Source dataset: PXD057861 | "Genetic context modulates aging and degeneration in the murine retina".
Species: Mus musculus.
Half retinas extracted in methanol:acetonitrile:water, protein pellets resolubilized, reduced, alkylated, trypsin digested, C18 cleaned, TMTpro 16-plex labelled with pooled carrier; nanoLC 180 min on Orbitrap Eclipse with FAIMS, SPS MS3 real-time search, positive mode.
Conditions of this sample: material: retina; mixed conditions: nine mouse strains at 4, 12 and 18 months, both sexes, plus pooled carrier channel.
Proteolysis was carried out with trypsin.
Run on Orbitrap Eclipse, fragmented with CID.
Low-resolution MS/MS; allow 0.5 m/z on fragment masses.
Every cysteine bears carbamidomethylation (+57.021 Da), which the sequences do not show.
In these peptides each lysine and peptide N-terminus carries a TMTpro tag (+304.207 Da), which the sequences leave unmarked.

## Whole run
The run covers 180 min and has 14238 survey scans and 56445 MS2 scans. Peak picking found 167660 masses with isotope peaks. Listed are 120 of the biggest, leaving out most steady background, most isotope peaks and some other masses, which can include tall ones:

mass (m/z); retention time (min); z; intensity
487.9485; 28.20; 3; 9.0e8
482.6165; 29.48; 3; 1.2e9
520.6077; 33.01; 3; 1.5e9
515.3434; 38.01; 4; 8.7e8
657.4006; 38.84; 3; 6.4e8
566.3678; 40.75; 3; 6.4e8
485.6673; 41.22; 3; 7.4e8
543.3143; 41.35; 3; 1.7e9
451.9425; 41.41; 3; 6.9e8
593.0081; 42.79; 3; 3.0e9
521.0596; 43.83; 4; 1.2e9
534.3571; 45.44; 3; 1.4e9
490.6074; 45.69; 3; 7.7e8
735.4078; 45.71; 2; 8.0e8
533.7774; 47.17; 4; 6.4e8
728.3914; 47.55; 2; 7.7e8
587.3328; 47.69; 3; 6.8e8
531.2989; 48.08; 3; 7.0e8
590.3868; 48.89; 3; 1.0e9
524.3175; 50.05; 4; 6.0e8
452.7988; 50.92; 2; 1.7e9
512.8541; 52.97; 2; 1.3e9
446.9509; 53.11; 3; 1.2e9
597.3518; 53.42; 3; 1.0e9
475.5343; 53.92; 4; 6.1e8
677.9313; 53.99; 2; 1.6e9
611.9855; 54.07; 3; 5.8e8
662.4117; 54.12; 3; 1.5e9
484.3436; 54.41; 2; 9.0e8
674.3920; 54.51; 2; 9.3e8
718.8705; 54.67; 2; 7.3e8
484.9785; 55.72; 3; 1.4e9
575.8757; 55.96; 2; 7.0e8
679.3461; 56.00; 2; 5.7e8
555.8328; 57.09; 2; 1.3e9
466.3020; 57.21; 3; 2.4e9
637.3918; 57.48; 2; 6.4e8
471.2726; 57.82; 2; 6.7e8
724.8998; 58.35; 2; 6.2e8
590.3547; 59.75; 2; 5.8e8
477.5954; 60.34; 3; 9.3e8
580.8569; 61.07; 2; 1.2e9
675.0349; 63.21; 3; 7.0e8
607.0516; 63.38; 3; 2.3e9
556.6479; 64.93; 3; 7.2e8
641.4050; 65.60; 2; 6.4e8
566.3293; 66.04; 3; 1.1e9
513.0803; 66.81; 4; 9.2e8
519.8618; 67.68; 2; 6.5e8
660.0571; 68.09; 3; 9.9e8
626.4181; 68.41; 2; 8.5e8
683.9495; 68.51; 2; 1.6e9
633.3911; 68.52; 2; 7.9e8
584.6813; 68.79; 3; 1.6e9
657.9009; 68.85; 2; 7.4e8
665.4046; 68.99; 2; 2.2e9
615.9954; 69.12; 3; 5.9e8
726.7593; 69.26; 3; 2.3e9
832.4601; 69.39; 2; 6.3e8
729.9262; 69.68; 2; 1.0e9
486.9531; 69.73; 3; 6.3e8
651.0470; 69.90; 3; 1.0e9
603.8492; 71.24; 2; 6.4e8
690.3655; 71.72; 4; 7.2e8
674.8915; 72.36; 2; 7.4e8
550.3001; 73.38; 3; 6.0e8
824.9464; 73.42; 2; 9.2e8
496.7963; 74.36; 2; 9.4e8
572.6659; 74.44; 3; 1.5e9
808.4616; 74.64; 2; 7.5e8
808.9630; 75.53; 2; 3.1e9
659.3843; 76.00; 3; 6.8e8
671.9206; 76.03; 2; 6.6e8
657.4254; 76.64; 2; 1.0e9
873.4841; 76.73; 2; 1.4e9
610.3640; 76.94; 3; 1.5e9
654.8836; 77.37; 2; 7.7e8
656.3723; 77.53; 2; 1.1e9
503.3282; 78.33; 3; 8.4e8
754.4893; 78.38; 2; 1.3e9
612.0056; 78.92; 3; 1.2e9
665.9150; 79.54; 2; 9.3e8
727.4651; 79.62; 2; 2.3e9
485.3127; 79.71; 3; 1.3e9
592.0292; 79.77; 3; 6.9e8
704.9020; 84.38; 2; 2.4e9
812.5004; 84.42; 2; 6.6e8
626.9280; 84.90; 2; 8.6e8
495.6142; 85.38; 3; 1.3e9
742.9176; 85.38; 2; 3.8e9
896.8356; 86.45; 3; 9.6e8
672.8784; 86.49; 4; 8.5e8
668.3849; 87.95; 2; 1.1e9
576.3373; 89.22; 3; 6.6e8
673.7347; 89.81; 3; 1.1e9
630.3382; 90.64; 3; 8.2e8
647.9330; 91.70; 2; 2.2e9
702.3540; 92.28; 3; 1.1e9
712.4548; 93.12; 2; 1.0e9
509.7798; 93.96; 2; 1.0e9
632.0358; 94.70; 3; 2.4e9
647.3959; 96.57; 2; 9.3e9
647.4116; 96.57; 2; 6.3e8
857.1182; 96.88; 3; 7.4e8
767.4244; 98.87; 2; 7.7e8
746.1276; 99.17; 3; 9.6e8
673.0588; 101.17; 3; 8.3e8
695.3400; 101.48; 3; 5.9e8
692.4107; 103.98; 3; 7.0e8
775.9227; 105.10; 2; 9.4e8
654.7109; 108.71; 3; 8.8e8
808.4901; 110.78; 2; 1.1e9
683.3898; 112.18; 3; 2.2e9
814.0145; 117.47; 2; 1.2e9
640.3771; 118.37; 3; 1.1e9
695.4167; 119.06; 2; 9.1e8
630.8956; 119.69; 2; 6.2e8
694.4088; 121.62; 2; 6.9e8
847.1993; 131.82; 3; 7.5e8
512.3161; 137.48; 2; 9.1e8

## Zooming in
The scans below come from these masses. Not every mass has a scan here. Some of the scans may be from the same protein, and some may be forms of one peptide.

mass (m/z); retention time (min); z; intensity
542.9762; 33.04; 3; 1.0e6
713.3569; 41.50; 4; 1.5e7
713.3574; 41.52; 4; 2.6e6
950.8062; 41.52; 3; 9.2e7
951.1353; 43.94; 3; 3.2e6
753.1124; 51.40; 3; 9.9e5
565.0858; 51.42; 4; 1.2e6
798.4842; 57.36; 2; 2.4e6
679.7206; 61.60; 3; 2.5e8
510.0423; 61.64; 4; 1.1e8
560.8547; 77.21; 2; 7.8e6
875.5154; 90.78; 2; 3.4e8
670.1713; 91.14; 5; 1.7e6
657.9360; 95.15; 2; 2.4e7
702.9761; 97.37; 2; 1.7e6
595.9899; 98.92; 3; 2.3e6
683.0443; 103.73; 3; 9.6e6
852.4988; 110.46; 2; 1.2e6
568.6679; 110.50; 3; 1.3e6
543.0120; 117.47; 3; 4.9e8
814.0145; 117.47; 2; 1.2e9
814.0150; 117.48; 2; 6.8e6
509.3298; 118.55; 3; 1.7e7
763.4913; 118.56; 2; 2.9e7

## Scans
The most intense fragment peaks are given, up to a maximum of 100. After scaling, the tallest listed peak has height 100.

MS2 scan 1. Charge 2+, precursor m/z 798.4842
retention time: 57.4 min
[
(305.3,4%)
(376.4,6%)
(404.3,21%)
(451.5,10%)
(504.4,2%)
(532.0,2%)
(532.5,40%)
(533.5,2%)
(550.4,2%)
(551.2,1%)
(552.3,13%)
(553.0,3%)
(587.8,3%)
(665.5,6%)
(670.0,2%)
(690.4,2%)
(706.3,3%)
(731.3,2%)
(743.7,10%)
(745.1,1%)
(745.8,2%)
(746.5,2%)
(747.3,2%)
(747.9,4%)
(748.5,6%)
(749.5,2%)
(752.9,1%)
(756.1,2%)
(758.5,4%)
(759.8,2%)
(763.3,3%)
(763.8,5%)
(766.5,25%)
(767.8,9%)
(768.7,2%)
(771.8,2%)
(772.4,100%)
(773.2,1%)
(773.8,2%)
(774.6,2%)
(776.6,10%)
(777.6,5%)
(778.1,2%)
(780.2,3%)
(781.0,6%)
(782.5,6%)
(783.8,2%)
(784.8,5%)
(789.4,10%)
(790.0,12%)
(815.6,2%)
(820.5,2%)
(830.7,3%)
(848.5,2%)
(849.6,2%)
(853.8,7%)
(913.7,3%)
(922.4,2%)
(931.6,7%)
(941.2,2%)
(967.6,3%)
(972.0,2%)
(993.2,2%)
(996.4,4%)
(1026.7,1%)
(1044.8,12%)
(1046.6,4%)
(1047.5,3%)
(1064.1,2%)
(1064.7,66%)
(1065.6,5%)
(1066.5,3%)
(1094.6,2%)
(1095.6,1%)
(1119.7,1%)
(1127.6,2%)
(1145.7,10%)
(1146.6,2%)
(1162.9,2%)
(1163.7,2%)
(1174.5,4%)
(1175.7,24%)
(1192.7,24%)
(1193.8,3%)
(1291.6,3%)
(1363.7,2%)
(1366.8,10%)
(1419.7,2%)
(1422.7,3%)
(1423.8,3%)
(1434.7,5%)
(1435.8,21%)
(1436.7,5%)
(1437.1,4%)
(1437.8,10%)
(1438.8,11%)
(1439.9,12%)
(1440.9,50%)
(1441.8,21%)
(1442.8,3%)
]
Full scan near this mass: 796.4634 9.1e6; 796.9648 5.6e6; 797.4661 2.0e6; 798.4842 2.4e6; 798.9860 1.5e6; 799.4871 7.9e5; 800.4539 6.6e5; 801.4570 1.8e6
Possible sequences:
  VQPNSTLTK (0.99)
Fragment matches: 376.4 a1+ | 404.3 b1+ | 451.5 y1+ | 504.4 a2+ | 532.5 b2+ | 533.5 b2+ M+1 | 552.3 y2+ | 665.5 y3+ | 743.7 b4+ | 748.5 y4-H2O+ | 766.5 y4+ | 789.4 precursor-H2O++ | 830.7 b5+ | 931.6 b6+ | 967.6 y6+ | 1044.8 b7+ | 1046.6 y7-H2O+ | 1047.5 y7-H2O+ M+1 | 1064.7 y7+ | 1065.6 y7+ M+1 | 1145.7 b8+ | 1146.6 b8+ M+1 | 1175.7 y8-NH3+ | 1192.7 y8+ | 1193.8 y8+ M+1

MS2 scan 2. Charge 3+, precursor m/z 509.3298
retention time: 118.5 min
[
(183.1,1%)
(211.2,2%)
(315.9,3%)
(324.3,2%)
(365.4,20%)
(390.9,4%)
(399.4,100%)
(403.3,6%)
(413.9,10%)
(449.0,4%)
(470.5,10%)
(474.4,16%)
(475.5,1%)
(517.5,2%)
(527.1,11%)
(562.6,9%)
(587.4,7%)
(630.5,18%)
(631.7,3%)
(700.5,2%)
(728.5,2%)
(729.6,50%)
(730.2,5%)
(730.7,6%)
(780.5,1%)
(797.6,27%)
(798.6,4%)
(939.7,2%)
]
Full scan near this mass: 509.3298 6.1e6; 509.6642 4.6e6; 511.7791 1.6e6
Possible sequences:
  LVLVPLLANNR (0.99)
Fragment matches: 315.9 b3++ | 365.4 b4++ | 399.4 y7++ | 403.3 y3+ | 413.9 b5++ | 449.0 y8++ | 470.5 b6++ | 474.4 y4+ | 475.5 y4+ M+1 | 517.5 b2+ | 527.1 b7++ | 562.6 b8++ | 587.4 y5+ | 630.5 b3+ | 631.7 b3+ M+1 | 700.5 y6+ | 729.6 b4+ | 797.6 y7+ | 798.6 y7+ M+1 | 939.7 b6+

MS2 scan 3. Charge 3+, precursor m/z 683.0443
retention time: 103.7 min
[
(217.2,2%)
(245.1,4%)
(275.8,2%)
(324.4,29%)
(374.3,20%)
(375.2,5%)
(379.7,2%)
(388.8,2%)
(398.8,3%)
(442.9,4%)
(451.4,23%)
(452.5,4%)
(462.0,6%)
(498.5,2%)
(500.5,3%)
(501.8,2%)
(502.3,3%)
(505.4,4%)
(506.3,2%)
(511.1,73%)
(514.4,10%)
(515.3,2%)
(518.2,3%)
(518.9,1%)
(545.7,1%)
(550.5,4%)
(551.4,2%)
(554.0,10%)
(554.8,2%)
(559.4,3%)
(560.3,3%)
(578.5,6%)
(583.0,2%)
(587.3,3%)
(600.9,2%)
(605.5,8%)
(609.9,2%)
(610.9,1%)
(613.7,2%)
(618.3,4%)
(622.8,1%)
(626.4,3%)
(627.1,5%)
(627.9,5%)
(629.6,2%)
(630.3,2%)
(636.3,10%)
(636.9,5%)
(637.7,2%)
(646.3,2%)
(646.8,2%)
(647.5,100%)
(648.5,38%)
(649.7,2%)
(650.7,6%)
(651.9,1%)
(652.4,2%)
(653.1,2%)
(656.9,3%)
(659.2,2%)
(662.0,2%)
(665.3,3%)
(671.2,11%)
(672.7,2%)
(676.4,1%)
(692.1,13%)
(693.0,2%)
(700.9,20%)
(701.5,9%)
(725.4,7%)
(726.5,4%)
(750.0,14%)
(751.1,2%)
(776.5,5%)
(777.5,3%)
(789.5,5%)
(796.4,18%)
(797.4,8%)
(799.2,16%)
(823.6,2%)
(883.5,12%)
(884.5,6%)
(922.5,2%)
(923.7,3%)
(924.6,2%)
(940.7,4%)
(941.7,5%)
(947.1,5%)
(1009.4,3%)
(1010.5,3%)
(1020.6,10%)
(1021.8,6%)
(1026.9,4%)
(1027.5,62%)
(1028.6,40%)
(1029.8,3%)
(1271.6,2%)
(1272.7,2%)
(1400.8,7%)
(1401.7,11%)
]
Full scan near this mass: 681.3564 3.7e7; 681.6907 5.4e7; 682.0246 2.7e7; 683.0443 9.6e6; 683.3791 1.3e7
Possible sequences:
  CLFASGSPFEPVK (0.99)
Fragment matches: 275.8 y2++ | 324.4 y3++ | 451.4 y1+ | 452.5 y1+ M+1 | 505.4 b7-H2O++ | 511.1 y6++ | 514.4 b7++ | 550.5 y2+ | 554.0 b8-H2O++ | 626.4 y9++ | 636.3 b9++ | 647.5 y3+ | 648.5 y3+ M+1 | 692.1 b10-H2O++ | 700.9 b10++ | 725.4 b3+ | 776.5 y4+ | 796.4 b4+ | 797.4 b4+ M+1 | 799.2 b12++ | 883.5 b5+ | 884.5 b5+ M+1 | 923.7 y5+ | 924.6 y5+ M+1 | 1020.6 y6+ | 1021.8 y6+ M+1 | 1027.5 b7+ | 1028.6 b7+ M+1 | 1271.6 b9+ | 1272.7 b9+ M+1 | 1400.8 b10+

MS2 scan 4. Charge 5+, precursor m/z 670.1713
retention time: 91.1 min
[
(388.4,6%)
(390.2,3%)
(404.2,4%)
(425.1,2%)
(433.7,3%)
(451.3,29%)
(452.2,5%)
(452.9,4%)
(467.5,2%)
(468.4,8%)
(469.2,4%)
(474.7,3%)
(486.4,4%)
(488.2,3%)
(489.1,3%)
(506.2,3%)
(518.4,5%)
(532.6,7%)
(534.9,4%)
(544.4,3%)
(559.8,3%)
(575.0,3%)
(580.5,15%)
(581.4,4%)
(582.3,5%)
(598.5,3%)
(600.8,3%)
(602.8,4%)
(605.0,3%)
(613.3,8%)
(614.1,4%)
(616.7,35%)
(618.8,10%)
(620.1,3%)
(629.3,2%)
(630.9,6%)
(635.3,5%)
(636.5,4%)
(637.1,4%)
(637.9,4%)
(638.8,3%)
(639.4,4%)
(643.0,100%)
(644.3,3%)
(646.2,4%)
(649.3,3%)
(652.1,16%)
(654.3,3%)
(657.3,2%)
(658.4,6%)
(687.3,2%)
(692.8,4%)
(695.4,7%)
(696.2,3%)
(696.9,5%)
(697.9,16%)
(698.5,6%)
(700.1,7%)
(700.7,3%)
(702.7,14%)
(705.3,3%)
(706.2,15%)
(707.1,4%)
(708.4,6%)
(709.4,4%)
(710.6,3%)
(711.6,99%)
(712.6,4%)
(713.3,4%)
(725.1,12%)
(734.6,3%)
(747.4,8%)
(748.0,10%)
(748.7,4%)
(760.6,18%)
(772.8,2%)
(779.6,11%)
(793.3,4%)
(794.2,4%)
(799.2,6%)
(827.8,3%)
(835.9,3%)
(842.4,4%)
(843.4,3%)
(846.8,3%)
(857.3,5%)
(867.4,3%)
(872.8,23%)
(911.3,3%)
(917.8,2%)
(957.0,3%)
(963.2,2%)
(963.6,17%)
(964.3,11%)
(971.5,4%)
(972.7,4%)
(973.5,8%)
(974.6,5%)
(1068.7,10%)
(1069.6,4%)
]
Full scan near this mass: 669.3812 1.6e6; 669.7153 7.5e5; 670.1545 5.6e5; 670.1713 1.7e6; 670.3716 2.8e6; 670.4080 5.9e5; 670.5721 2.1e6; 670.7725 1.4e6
Possible sequences:
  VVLYSSDYYVKPVASEETQEK (0.99)
Fragment matches: 451.3 y1+ | 452.2 y1+ M+1 | 580.5 y2+ | 581.4 y2+ M+1 | 616.7 b3+ or b8++ | 618.8 y11+++ | 652.1 y12+++ | 702.7 y10-H2O++ | 706.2 y13+++ | 711.6 y10++ | 747.4 b10++ | 760.6 y14+++ | 779.6 b4+ | 963.6 b11++ | 1068.7 b7+ | 1069.6 b7+ M+1

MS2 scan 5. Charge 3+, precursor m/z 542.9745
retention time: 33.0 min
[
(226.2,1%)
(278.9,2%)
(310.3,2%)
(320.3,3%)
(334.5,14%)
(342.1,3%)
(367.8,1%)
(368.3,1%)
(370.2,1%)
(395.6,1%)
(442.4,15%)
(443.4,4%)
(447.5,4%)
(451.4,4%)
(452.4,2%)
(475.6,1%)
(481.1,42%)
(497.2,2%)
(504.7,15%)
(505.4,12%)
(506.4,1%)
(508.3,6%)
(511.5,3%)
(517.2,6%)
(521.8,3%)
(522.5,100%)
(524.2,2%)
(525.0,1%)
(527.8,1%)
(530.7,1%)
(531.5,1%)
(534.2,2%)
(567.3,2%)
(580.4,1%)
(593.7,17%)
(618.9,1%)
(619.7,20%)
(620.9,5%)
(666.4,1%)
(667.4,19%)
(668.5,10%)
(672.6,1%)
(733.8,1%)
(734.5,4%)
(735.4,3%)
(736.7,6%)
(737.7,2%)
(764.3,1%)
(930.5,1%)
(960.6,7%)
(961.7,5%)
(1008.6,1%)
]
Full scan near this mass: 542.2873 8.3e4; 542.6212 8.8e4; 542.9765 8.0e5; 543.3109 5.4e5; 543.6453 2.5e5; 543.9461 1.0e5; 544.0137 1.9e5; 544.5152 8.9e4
Possible sequences:
  HPQPEDPAK (0.99)
Fragment matches: 310.3 y3++ | 334.5 b3++ | 442.4 b1+ | 443.4 b1+ M+1 | 447.5 b5++ | 451.4 y1+ | 481.1 y6++ | 504.7 b6++ | 511.5 a2+ | 522.5 y2+ | 593.7 y8++ | 619.7 y3+ | 667.4 b3+ | 668.5 b3+ M+1 | 734.5 y4+ | 735.4 y4+ M+1 | 960.6 y6+ | 961.7 y6+ M+1 | 1008.6 b6+

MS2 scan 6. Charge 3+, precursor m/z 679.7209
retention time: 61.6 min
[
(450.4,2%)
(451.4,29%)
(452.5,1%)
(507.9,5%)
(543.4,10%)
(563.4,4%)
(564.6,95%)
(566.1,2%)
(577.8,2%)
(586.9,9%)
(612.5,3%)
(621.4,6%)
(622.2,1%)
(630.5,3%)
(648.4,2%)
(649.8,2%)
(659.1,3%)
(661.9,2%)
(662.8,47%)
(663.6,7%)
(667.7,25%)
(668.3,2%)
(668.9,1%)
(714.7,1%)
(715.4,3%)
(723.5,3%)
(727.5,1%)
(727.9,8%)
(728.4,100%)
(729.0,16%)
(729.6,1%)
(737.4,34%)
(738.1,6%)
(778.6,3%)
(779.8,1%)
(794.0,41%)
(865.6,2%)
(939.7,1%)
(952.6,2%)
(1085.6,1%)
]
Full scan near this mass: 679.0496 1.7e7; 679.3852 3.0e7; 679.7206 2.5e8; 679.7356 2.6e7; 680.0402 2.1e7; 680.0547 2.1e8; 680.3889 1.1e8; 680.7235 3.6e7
Possible sequences:
  HEDTNLASSTIIK (0.99)
Fragment matches: 451.4 y1+ | 452.5 y1+ M+1 | 507.9 b6++ | 543.4 b7++ or a2+ | 564.6 y2+ | 586.9 b8++ | 621.4 b9-H2O++ | 630.5 b9++ | 667.7 y10-H2O++ | 728.4 b11-H2O++ | 737.4 b11++ | 778.6 y4+ | 794.0 b12++ | 952.6 y6+ | 1085.6 b7+

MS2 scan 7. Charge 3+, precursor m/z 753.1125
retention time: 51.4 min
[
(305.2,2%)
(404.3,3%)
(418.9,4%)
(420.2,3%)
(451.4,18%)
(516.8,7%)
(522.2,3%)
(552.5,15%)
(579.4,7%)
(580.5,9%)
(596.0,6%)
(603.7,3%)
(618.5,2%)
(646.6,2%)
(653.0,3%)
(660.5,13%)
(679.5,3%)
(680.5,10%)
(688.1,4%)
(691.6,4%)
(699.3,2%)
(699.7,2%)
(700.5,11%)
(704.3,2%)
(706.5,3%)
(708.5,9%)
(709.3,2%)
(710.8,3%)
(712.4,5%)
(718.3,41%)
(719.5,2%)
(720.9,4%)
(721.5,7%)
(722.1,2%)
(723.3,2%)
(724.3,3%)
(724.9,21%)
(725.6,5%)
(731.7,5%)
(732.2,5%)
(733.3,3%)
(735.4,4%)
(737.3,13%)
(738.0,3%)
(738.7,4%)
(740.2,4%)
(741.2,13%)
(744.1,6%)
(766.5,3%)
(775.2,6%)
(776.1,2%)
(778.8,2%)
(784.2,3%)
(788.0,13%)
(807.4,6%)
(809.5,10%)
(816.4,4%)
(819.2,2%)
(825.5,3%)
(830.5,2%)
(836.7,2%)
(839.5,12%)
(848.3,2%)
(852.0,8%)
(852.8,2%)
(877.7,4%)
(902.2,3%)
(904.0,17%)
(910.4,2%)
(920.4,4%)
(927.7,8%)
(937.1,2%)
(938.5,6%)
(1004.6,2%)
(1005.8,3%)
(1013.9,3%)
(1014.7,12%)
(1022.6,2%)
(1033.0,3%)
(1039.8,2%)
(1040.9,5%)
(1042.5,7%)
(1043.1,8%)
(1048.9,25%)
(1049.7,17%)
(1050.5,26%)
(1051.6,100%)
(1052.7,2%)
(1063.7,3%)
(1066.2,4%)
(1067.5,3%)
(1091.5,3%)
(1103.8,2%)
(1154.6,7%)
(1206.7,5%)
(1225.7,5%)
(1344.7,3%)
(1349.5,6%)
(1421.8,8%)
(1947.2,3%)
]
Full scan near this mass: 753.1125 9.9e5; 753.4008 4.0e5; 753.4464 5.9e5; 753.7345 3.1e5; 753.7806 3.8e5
Relative to scan 4, the neutral mass is about 1089.50 Da lighter. Recurring here: that scan's y1+ and y2+. Moved by the same mass, divided by the ion's charge: scan 4's b11++ to 418.9 (b2++ here).
Possible sequences:
  VKPVASEETQEK (0.99)
Fragment matches: 404.3 b1+ | 418.9 b2++ | 451.4 y1+ | 552.5 b5++ | 580.5 y2+ | 596.0 b6++ | 660.5 b7++ | 708.5 y3+ | 709.3 y3+ M+1 | 724.9 b8++ | 809.5 y4+ | 836.7 b2+ | 839.5 b10++ | 904.0 b11++ | 927.7 y11++ | 938.5 y5+ | 1014.7 b4-H2O+ | 1050.5 y6-NH3+ | 1103.8 b5+ | 1154.6 y7+ | 1225.7 y8+ | 1421.8 y10+

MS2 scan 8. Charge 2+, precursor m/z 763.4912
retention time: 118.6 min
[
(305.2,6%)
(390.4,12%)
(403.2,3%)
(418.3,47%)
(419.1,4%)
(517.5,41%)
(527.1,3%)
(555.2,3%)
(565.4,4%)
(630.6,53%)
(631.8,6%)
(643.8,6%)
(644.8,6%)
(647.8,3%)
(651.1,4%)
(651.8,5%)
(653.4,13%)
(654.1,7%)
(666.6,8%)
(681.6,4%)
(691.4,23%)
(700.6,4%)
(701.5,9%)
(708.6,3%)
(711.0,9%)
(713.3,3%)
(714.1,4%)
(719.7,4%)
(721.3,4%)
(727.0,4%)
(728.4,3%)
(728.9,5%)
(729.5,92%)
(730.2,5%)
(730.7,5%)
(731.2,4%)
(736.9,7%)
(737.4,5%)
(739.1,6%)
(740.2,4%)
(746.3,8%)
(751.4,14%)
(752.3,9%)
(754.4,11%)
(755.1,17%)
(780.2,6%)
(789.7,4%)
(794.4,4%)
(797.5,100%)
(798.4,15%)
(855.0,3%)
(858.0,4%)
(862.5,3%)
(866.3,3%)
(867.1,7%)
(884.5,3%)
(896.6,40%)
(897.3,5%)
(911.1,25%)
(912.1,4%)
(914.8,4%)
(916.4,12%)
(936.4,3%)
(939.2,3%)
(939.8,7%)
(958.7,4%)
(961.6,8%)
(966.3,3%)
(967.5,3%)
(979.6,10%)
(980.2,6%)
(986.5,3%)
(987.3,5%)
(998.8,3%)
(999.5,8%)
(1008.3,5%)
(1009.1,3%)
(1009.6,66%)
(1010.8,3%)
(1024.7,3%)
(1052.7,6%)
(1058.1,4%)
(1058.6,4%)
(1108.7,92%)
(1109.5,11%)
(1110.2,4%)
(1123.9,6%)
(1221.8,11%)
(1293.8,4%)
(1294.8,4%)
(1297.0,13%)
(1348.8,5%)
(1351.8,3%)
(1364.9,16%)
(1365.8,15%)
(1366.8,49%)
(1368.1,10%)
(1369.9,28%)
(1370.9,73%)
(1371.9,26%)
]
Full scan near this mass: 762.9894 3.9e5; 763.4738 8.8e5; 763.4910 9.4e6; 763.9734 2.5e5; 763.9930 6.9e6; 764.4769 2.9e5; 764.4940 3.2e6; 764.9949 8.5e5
Same neutral mass as scan 2, in a different charge state and at about the same time. Recurring here: scan 2's b2+, b3+, b4+, b6+, y3+ and y7+.
Possible sequences:
  LVLVPLLANNR (0.99)
Fragment matches: 390.4 a1+ | 403.2 y3+ | 418.3 b1+ | 419.1 b1+ M+1 | 517.5 b2+ | 630.6 b3+ | 631.8 b3+ M+1 | 729.5 b4+ | 754.4 precursor-H2O++ | 797.5 y7+ | 798.4 y7+ M+1 | 896.6 y8+ | 939.8 b6+ | 1009.6 y9+ | 1010.8 y9+ M+1 | 1052.7 b7+ | 1108.7 y10+ | 1123.9 b8+ | 1351.8 b10+

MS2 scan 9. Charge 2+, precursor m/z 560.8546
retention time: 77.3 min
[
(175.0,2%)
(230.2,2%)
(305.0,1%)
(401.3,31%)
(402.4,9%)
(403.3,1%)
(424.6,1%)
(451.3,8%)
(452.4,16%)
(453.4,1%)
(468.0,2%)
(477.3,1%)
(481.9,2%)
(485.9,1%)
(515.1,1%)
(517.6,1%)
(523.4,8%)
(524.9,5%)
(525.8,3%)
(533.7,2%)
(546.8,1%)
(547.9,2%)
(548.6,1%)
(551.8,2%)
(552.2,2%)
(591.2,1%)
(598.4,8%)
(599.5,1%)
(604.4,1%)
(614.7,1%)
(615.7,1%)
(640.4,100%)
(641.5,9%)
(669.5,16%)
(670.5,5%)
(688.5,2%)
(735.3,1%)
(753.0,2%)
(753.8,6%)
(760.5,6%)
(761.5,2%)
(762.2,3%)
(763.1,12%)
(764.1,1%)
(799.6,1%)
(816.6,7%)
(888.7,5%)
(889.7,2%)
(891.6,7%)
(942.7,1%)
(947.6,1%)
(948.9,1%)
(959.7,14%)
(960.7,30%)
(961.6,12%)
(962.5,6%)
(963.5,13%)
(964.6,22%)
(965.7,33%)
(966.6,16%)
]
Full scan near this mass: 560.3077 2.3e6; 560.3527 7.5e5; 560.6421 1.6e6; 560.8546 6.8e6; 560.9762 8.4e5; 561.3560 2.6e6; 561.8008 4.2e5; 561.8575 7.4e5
Possible sequences: no peptide assigned

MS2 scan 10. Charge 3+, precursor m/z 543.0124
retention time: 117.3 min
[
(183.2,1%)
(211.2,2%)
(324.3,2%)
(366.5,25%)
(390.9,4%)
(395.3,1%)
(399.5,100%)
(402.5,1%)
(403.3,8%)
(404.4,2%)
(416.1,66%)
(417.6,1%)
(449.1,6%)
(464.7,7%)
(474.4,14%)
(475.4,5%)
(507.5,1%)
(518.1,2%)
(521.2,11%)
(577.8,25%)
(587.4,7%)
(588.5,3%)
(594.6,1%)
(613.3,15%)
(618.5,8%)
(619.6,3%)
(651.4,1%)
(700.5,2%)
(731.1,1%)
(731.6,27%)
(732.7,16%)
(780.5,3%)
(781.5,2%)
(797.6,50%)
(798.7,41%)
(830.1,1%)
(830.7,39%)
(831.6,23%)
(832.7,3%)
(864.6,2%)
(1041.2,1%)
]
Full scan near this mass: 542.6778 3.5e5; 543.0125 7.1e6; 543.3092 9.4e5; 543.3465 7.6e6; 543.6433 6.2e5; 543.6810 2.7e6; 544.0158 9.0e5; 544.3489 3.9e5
Relative to scan 8, this peptide measures about 101.05 Da heavier. The peaks in common include that scan's y3+ and y7+. Moved by the same mass: that scan's b2+ to 618.5 (b3+ here), b3+ to 731.6 (b4+ here), b4+ to 830.7 (b5+ here).
Possible sequences:
  TLVLVPLLANNR (0.99)
Fragment matches: 366.5 b4++ | 399.5 y7++ | 403.3 y3+ | 404.4 y3+ M+1 | 416.1 b5++ | 449.1 y8++ | 464.7 b6++ | 474.4 y4+ | 475.4 y4+ M+1 | 521.2 b7++ | 577.8 b8++ | 587.4 y5+ | 588.5 y5+ M+1 | 613.3 b9++ | 618.5 b3+ | 619.6 b3+ M+1 | 700.5 y6+ | 731.6 b4+ | 732.7 b4+ M+1 | 780.5 y7-NH3+ | 781.5 y7-NH3+ M+1 | 797.6 y7+ | 830.7 b5+ | 831.6 b5+ M+1

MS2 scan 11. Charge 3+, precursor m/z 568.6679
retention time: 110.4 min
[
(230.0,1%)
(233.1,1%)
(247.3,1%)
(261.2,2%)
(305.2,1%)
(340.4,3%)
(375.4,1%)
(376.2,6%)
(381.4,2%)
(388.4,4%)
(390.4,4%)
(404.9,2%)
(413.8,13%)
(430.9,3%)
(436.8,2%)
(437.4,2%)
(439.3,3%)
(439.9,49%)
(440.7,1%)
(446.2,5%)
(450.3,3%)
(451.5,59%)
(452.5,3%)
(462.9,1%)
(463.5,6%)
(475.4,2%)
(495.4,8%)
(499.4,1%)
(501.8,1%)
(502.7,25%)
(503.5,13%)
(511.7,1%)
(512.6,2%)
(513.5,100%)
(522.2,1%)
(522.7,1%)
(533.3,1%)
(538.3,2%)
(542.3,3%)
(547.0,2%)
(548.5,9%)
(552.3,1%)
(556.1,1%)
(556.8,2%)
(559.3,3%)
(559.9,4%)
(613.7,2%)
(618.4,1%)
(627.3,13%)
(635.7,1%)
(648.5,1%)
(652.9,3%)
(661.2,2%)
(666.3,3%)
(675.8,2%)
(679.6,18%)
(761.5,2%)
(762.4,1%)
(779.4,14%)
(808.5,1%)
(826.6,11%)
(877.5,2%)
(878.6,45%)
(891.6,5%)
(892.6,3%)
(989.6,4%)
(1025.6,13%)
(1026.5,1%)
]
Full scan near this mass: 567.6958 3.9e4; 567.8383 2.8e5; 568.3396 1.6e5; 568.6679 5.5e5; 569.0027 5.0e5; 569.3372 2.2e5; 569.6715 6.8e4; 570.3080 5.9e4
Possible sequences:
  METIVFLDK (0.98)
Fragment matches: 340.4 y3++ | 381.4 b4-H2O++ | 390.4 b4++ | 404.9 y4-H2O++ | 413.8 y4++ | 430.9 b5-H2O++ | 439.9 b5++ | 451.5 y1+ | 452.5 y1+ M+1 | 463.5 y5++ | 513.5 b6++ | 548.5 y2-H2O+ | 627.3 b8++ | 666.3 b3+ | 679.6 y3+ | 779.4 b4+ | 826.6 y4+ | 878.6 b5+ | 1025.6 b6+ | 1026.5 b6+ M+1

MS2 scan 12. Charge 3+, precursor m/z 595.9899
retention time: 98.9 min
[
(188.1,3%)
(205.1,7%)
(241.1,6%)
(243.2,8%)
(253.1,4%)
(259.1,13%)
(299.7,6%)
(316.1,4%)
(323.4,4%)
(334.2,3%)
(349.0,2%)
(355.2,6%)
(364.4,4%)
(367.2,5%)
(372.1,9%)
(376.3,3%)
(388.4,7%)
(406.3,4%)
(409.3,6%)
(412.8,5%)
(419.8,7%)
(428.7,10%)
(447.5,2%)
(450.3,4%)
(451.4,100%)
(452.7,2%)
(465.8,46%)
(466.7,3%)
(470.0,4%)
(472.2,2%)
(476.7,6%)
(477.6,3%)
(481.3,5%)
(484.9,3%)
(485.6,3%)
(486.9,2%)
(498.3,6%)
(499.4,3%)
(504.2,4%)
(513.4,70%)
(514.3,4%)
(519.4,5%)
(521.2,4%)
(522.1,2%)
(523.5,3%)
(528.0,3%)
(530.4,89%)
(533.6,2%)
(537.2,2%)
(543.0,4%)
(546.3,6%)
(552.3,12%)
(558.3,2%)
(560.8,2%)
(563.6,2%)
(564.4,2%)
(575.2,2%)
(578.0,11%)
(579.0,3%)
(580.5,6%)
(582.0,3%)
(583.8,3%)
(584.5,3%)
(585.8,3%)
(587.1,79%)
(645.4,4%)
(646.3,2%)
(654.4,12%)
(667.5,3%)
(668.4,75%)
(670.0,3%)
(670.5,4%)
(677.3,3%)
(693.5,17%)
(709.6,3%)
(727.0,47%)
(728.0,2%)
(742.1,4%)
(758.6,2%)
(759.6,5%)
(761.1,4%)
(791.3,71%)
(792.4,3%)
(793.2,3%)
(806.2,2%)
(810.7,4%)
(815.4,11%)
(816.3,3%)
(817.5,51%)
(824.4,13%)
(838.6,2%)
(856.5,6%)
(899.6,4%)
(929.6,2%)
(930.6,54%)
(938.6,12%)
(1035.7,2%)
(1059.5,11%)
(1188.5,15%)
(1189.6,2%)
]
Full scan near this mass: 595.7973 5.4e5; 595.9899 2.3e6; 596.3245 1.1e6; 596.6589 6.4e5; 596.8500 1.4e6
Possible sequences:
  ADYYLEEFK (0.99)
Fragment matches: 376.3 b1+ | 428.7 y4++ | 451.4 y1+ | 465.8 b5++ | 530.4 b6++ | 654.4 b3+ | 668.4 b8++ | 817.5 b4+ | 856.5 y4+ | 930.6 b5+ | 1059.5 b6+ | 1188.5 b7+ | 1189.6 b7+ M+1

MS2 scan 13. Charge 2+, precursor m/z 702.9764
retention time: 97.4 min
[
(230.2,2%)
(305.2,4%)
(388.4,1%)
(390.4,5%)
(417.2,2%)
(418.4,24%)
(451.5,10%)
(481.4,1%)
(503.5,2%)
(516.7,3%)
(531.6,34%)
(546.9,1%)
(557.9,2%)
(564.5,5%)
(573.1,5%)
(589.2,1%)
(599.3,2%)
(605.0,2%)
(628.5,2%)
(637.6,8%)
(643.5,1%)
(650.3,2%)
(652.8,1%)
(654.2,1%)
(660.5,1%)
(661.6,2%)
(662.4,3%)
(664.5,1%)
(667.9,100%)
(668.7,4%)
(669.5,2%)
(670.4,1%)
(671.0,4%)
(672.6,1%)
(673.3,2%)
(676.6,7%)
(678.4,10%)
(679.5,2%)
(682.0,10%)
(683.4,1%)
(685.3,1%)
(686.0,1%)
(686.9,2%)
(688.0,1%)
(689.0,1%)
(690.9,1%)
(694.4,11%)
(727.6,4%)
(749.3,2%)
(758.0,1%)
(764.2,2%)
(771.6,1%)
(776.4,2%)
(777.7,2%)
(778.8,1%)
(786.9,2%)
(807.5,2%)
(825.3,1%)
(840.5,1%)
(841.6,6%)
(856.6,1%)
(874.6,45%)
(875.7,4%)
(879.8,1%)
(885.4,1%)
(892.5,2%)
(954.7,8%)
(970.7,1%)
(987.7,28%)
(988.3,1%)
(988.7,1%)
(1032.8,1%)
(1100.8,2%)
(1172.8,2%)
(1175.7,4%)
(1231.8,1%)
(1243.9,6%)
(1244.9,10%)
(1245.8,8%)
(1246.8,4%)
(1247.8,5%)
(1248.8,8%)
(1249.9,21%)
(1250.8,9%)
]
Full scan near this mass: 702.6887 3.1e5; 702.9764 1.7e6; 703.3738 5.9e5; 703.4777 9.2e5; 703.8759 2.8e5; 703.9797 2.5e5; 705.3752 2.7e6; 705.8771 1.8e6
Possible sequences:
  ILPVNLK (0.50)
  LLPVNLK (0.50)
Leucine and isoleucine cannot be told apart here.
Fragment matches, taking the likeliest candidate: 390.4 a1+ | 418.4 b1+ | 451.5 y1+ | 531.6 b2+ | 564.5 y2+ | 678.4 y3+ | 679.5 y3+ M+1 | 727.6 b4+ | 841.6 b5+ | 874.6 y5+ | 875.7 y5+ M+1 | 954.7 b6+ | 987.7 y6+

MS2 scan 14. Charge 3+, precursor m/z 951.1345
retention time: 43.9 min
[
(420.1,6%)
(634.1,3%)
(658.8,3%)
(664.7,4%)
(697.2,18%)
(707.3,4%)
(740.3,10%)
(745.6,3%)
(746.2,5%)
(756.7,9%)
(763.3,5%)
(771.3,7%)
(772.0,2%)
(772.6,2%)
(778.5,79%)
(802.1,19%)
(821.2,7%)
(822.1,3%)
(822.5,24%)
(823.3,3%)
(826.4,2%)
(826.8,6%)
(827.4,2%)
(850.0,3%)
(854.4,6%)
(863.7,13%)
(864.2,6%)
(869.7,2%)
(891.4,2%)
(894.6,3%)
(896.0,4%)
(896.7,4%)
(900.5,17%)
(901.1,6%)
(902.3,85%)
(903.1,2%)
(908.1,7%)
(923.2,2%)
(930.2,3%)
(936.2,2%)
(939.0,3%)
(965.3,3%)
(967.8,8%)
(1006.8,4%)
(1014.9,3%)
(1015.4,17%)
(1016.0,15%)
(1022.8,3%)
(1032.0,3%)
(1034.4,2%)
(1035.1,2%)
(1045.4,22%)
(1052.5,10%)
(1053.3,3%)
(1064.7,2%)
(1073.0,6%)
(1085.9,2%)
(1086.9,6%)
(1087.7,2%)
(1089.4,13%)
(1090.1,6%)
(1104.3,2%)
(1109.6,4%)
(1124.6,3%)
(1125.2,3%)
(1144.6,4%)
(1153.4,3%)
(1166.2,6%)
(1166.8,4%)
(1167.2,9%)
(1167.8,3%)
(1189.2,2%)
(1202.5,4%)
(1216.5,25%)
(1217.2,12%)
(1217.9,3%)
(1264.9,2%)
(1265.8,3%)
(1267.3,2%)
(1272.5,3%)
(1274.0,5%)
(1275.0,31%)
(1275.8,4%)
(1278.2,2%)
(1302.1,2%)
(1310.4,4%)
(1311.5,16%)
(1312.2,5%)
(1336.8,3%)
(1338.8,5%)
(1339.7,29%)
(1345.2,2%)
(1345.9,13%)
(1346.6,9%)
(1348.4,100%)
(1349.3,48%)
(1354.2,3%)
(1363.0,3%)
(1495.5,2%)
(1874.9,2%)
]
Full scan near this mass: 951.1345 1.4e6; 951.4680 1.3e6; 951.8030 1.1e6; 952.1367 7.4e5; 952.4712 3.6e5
Possible sequences:
  DTGEN(deam)TEGKKDEDAGQDE (0.98)
Fragment matches: 634.1 y6+ | 697.2 b11+++ | 707.3 b4+ | 740.3 b12+++ | 746.2 y7-NH3+ | 763.3 y7+ | 778.5 b13+++ | 802.1 b14+++ | 822.5 b5+ | 900.5 y11++ | 902.3 b17+++ | 1015.4 y13++ | 1034.4 b7-H2O+ | 1045.4 b11++ | 1052.5 b7+ | 1053.3 b7+ M+1 | 1073.0 y14++ | 1166.2 y16++ | 1167.2 b13++ | 1216.5 y17++

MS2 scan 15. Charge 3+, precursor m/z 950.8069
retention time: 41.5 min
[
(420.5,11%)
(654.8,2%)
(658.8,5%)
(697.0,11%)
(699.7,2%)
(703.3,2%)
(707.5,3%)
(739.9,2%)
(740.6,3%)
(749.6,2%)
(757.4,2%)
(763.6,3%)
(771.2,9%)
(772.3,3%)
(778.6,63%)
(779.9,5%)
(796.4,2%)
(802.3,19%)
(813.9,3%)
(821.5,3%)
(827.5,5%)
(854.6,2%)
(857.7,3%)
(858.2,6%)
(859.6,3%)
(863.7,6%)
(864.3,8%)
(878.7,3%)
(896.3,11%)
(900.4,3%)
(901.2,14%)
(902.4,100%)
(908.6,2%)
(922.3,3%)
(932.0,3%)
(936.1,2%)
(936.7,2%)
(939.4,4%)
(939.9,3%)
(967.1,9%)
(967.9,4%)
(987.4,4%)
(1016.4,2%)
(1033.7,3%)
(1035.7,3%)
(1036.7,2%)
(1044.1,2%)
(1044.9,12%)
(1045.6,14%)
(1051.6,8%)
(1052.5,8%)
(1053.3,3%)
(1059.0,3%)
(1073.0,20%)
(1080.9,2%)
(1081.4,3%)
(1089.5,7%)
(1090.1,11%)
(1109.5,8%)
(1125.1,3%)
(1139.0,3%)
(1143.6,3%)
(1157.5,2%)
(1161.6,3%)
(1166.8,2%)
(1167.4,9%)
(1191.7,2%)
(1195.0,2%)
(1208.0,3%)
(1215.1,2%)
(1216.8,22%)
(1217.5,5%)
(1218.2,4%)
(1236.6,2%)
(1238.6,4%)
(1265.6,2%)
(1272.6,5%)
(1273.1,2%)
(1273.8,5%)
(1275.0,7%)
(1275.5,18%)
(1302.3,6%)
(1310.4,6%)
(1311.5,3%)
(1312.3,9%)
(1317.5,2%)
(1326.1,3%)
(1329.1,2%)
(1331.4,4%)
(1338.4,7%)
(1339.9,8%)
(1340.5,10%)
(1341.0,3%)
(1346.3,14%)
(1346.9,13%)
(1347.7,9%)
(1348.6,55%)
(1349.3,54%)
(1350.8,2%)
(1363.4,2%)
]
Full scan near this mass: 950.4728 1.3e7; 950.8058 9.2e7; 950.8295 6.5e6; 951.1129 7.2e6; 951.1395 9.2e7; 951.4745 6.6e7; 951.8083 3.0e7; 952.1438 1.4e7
Compared with scan 14, the neutral mass is about 0.98 Da lighter. Recurring here: scan 14's b4+, b11++ and b11+++.
Possible sequences:
  DTGENTEGKKDEDAGQDE (0.90)
Fragment matches: 420.5 b1+ | 697.0 b11+++ | 707.5 b4+ | 771.2 b9++ | 821.5 b5+ | 922.3 b6+ | 1044.9 b11++ | 1051.6 b7+ | 1109.5 b12++

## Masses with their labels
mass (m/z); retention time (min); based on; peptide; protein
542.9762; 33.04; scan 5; HPQPEDPAK; Sag
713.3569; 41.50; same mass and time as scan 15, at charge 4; DTGENTEGKKDEDAGQDE; Sag
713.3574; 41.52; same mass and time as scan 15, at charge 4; DTGENTEGKKDEDAGQDE; Sag
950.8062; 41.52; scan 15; DTGENTEGKKDEDAGQDE; Sag
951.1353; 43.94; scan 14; DTGEN(deam)TEGKKDEDAGQDE; Sag
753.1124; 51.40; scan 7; VKPVASEETQEK; Sag
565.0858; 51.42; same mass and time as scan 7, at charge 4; VKPVASEETQEK; Sag
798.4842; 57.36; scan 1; VQPNSTLTK; Sag
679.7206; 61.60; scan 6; HEDTNLASSTIIK; Sag
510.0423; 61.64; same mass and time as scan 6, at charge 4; HEDTNLASSTIIK; Sag
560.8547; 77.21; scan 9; unlabelled; -
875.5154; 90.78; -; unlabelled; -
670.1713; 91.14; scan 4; VVLYSSDYYVKPVASEETQEK; Sag
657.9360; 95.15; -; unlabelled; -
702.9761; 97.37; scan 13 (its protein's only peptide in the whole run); ILPVNLK (I or L uncertain); Baz2b (or a close relative) (rests on one peptide)
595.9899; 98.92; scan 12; ADYYLEEFK; Pcmtd2
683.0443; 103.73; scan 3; CLFASGSPFEPVK; Me2
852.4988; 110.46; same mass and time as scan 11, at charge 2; METIVFLDK; Pcmtd2
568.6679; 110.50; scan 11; METIVFLDK; Pcmtd2
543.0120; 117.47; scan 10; TLVLVPLLANNR; Sag
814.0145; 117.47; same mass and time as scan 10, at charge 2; TLVLVPLLANNR; Sag
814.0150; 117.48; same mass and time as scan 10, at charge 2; TLVLVPLLANNR; Sag
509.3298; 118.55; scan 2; LVLVPLLANNR; Sag
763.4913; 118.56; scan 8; LVLVPLLANNR; Sag

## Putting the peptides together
- Scans 1, 2, 4, 5, 6, 7, 8, 10, 14 and 15: 8 peptides of S-arrestin (Sag, P20443). These scans cover residues 248-289, 302-314, 358-366 and 386-403 of its 403 residues.
- Scans 11 and 12: 2 peptides of Protein-L-isoaspartate O-methyltransferase domain-containing protein 2 (Pcmtd2, Q8BHD8). These scans cover residues 39-47 and 285-293 of its 359 residues.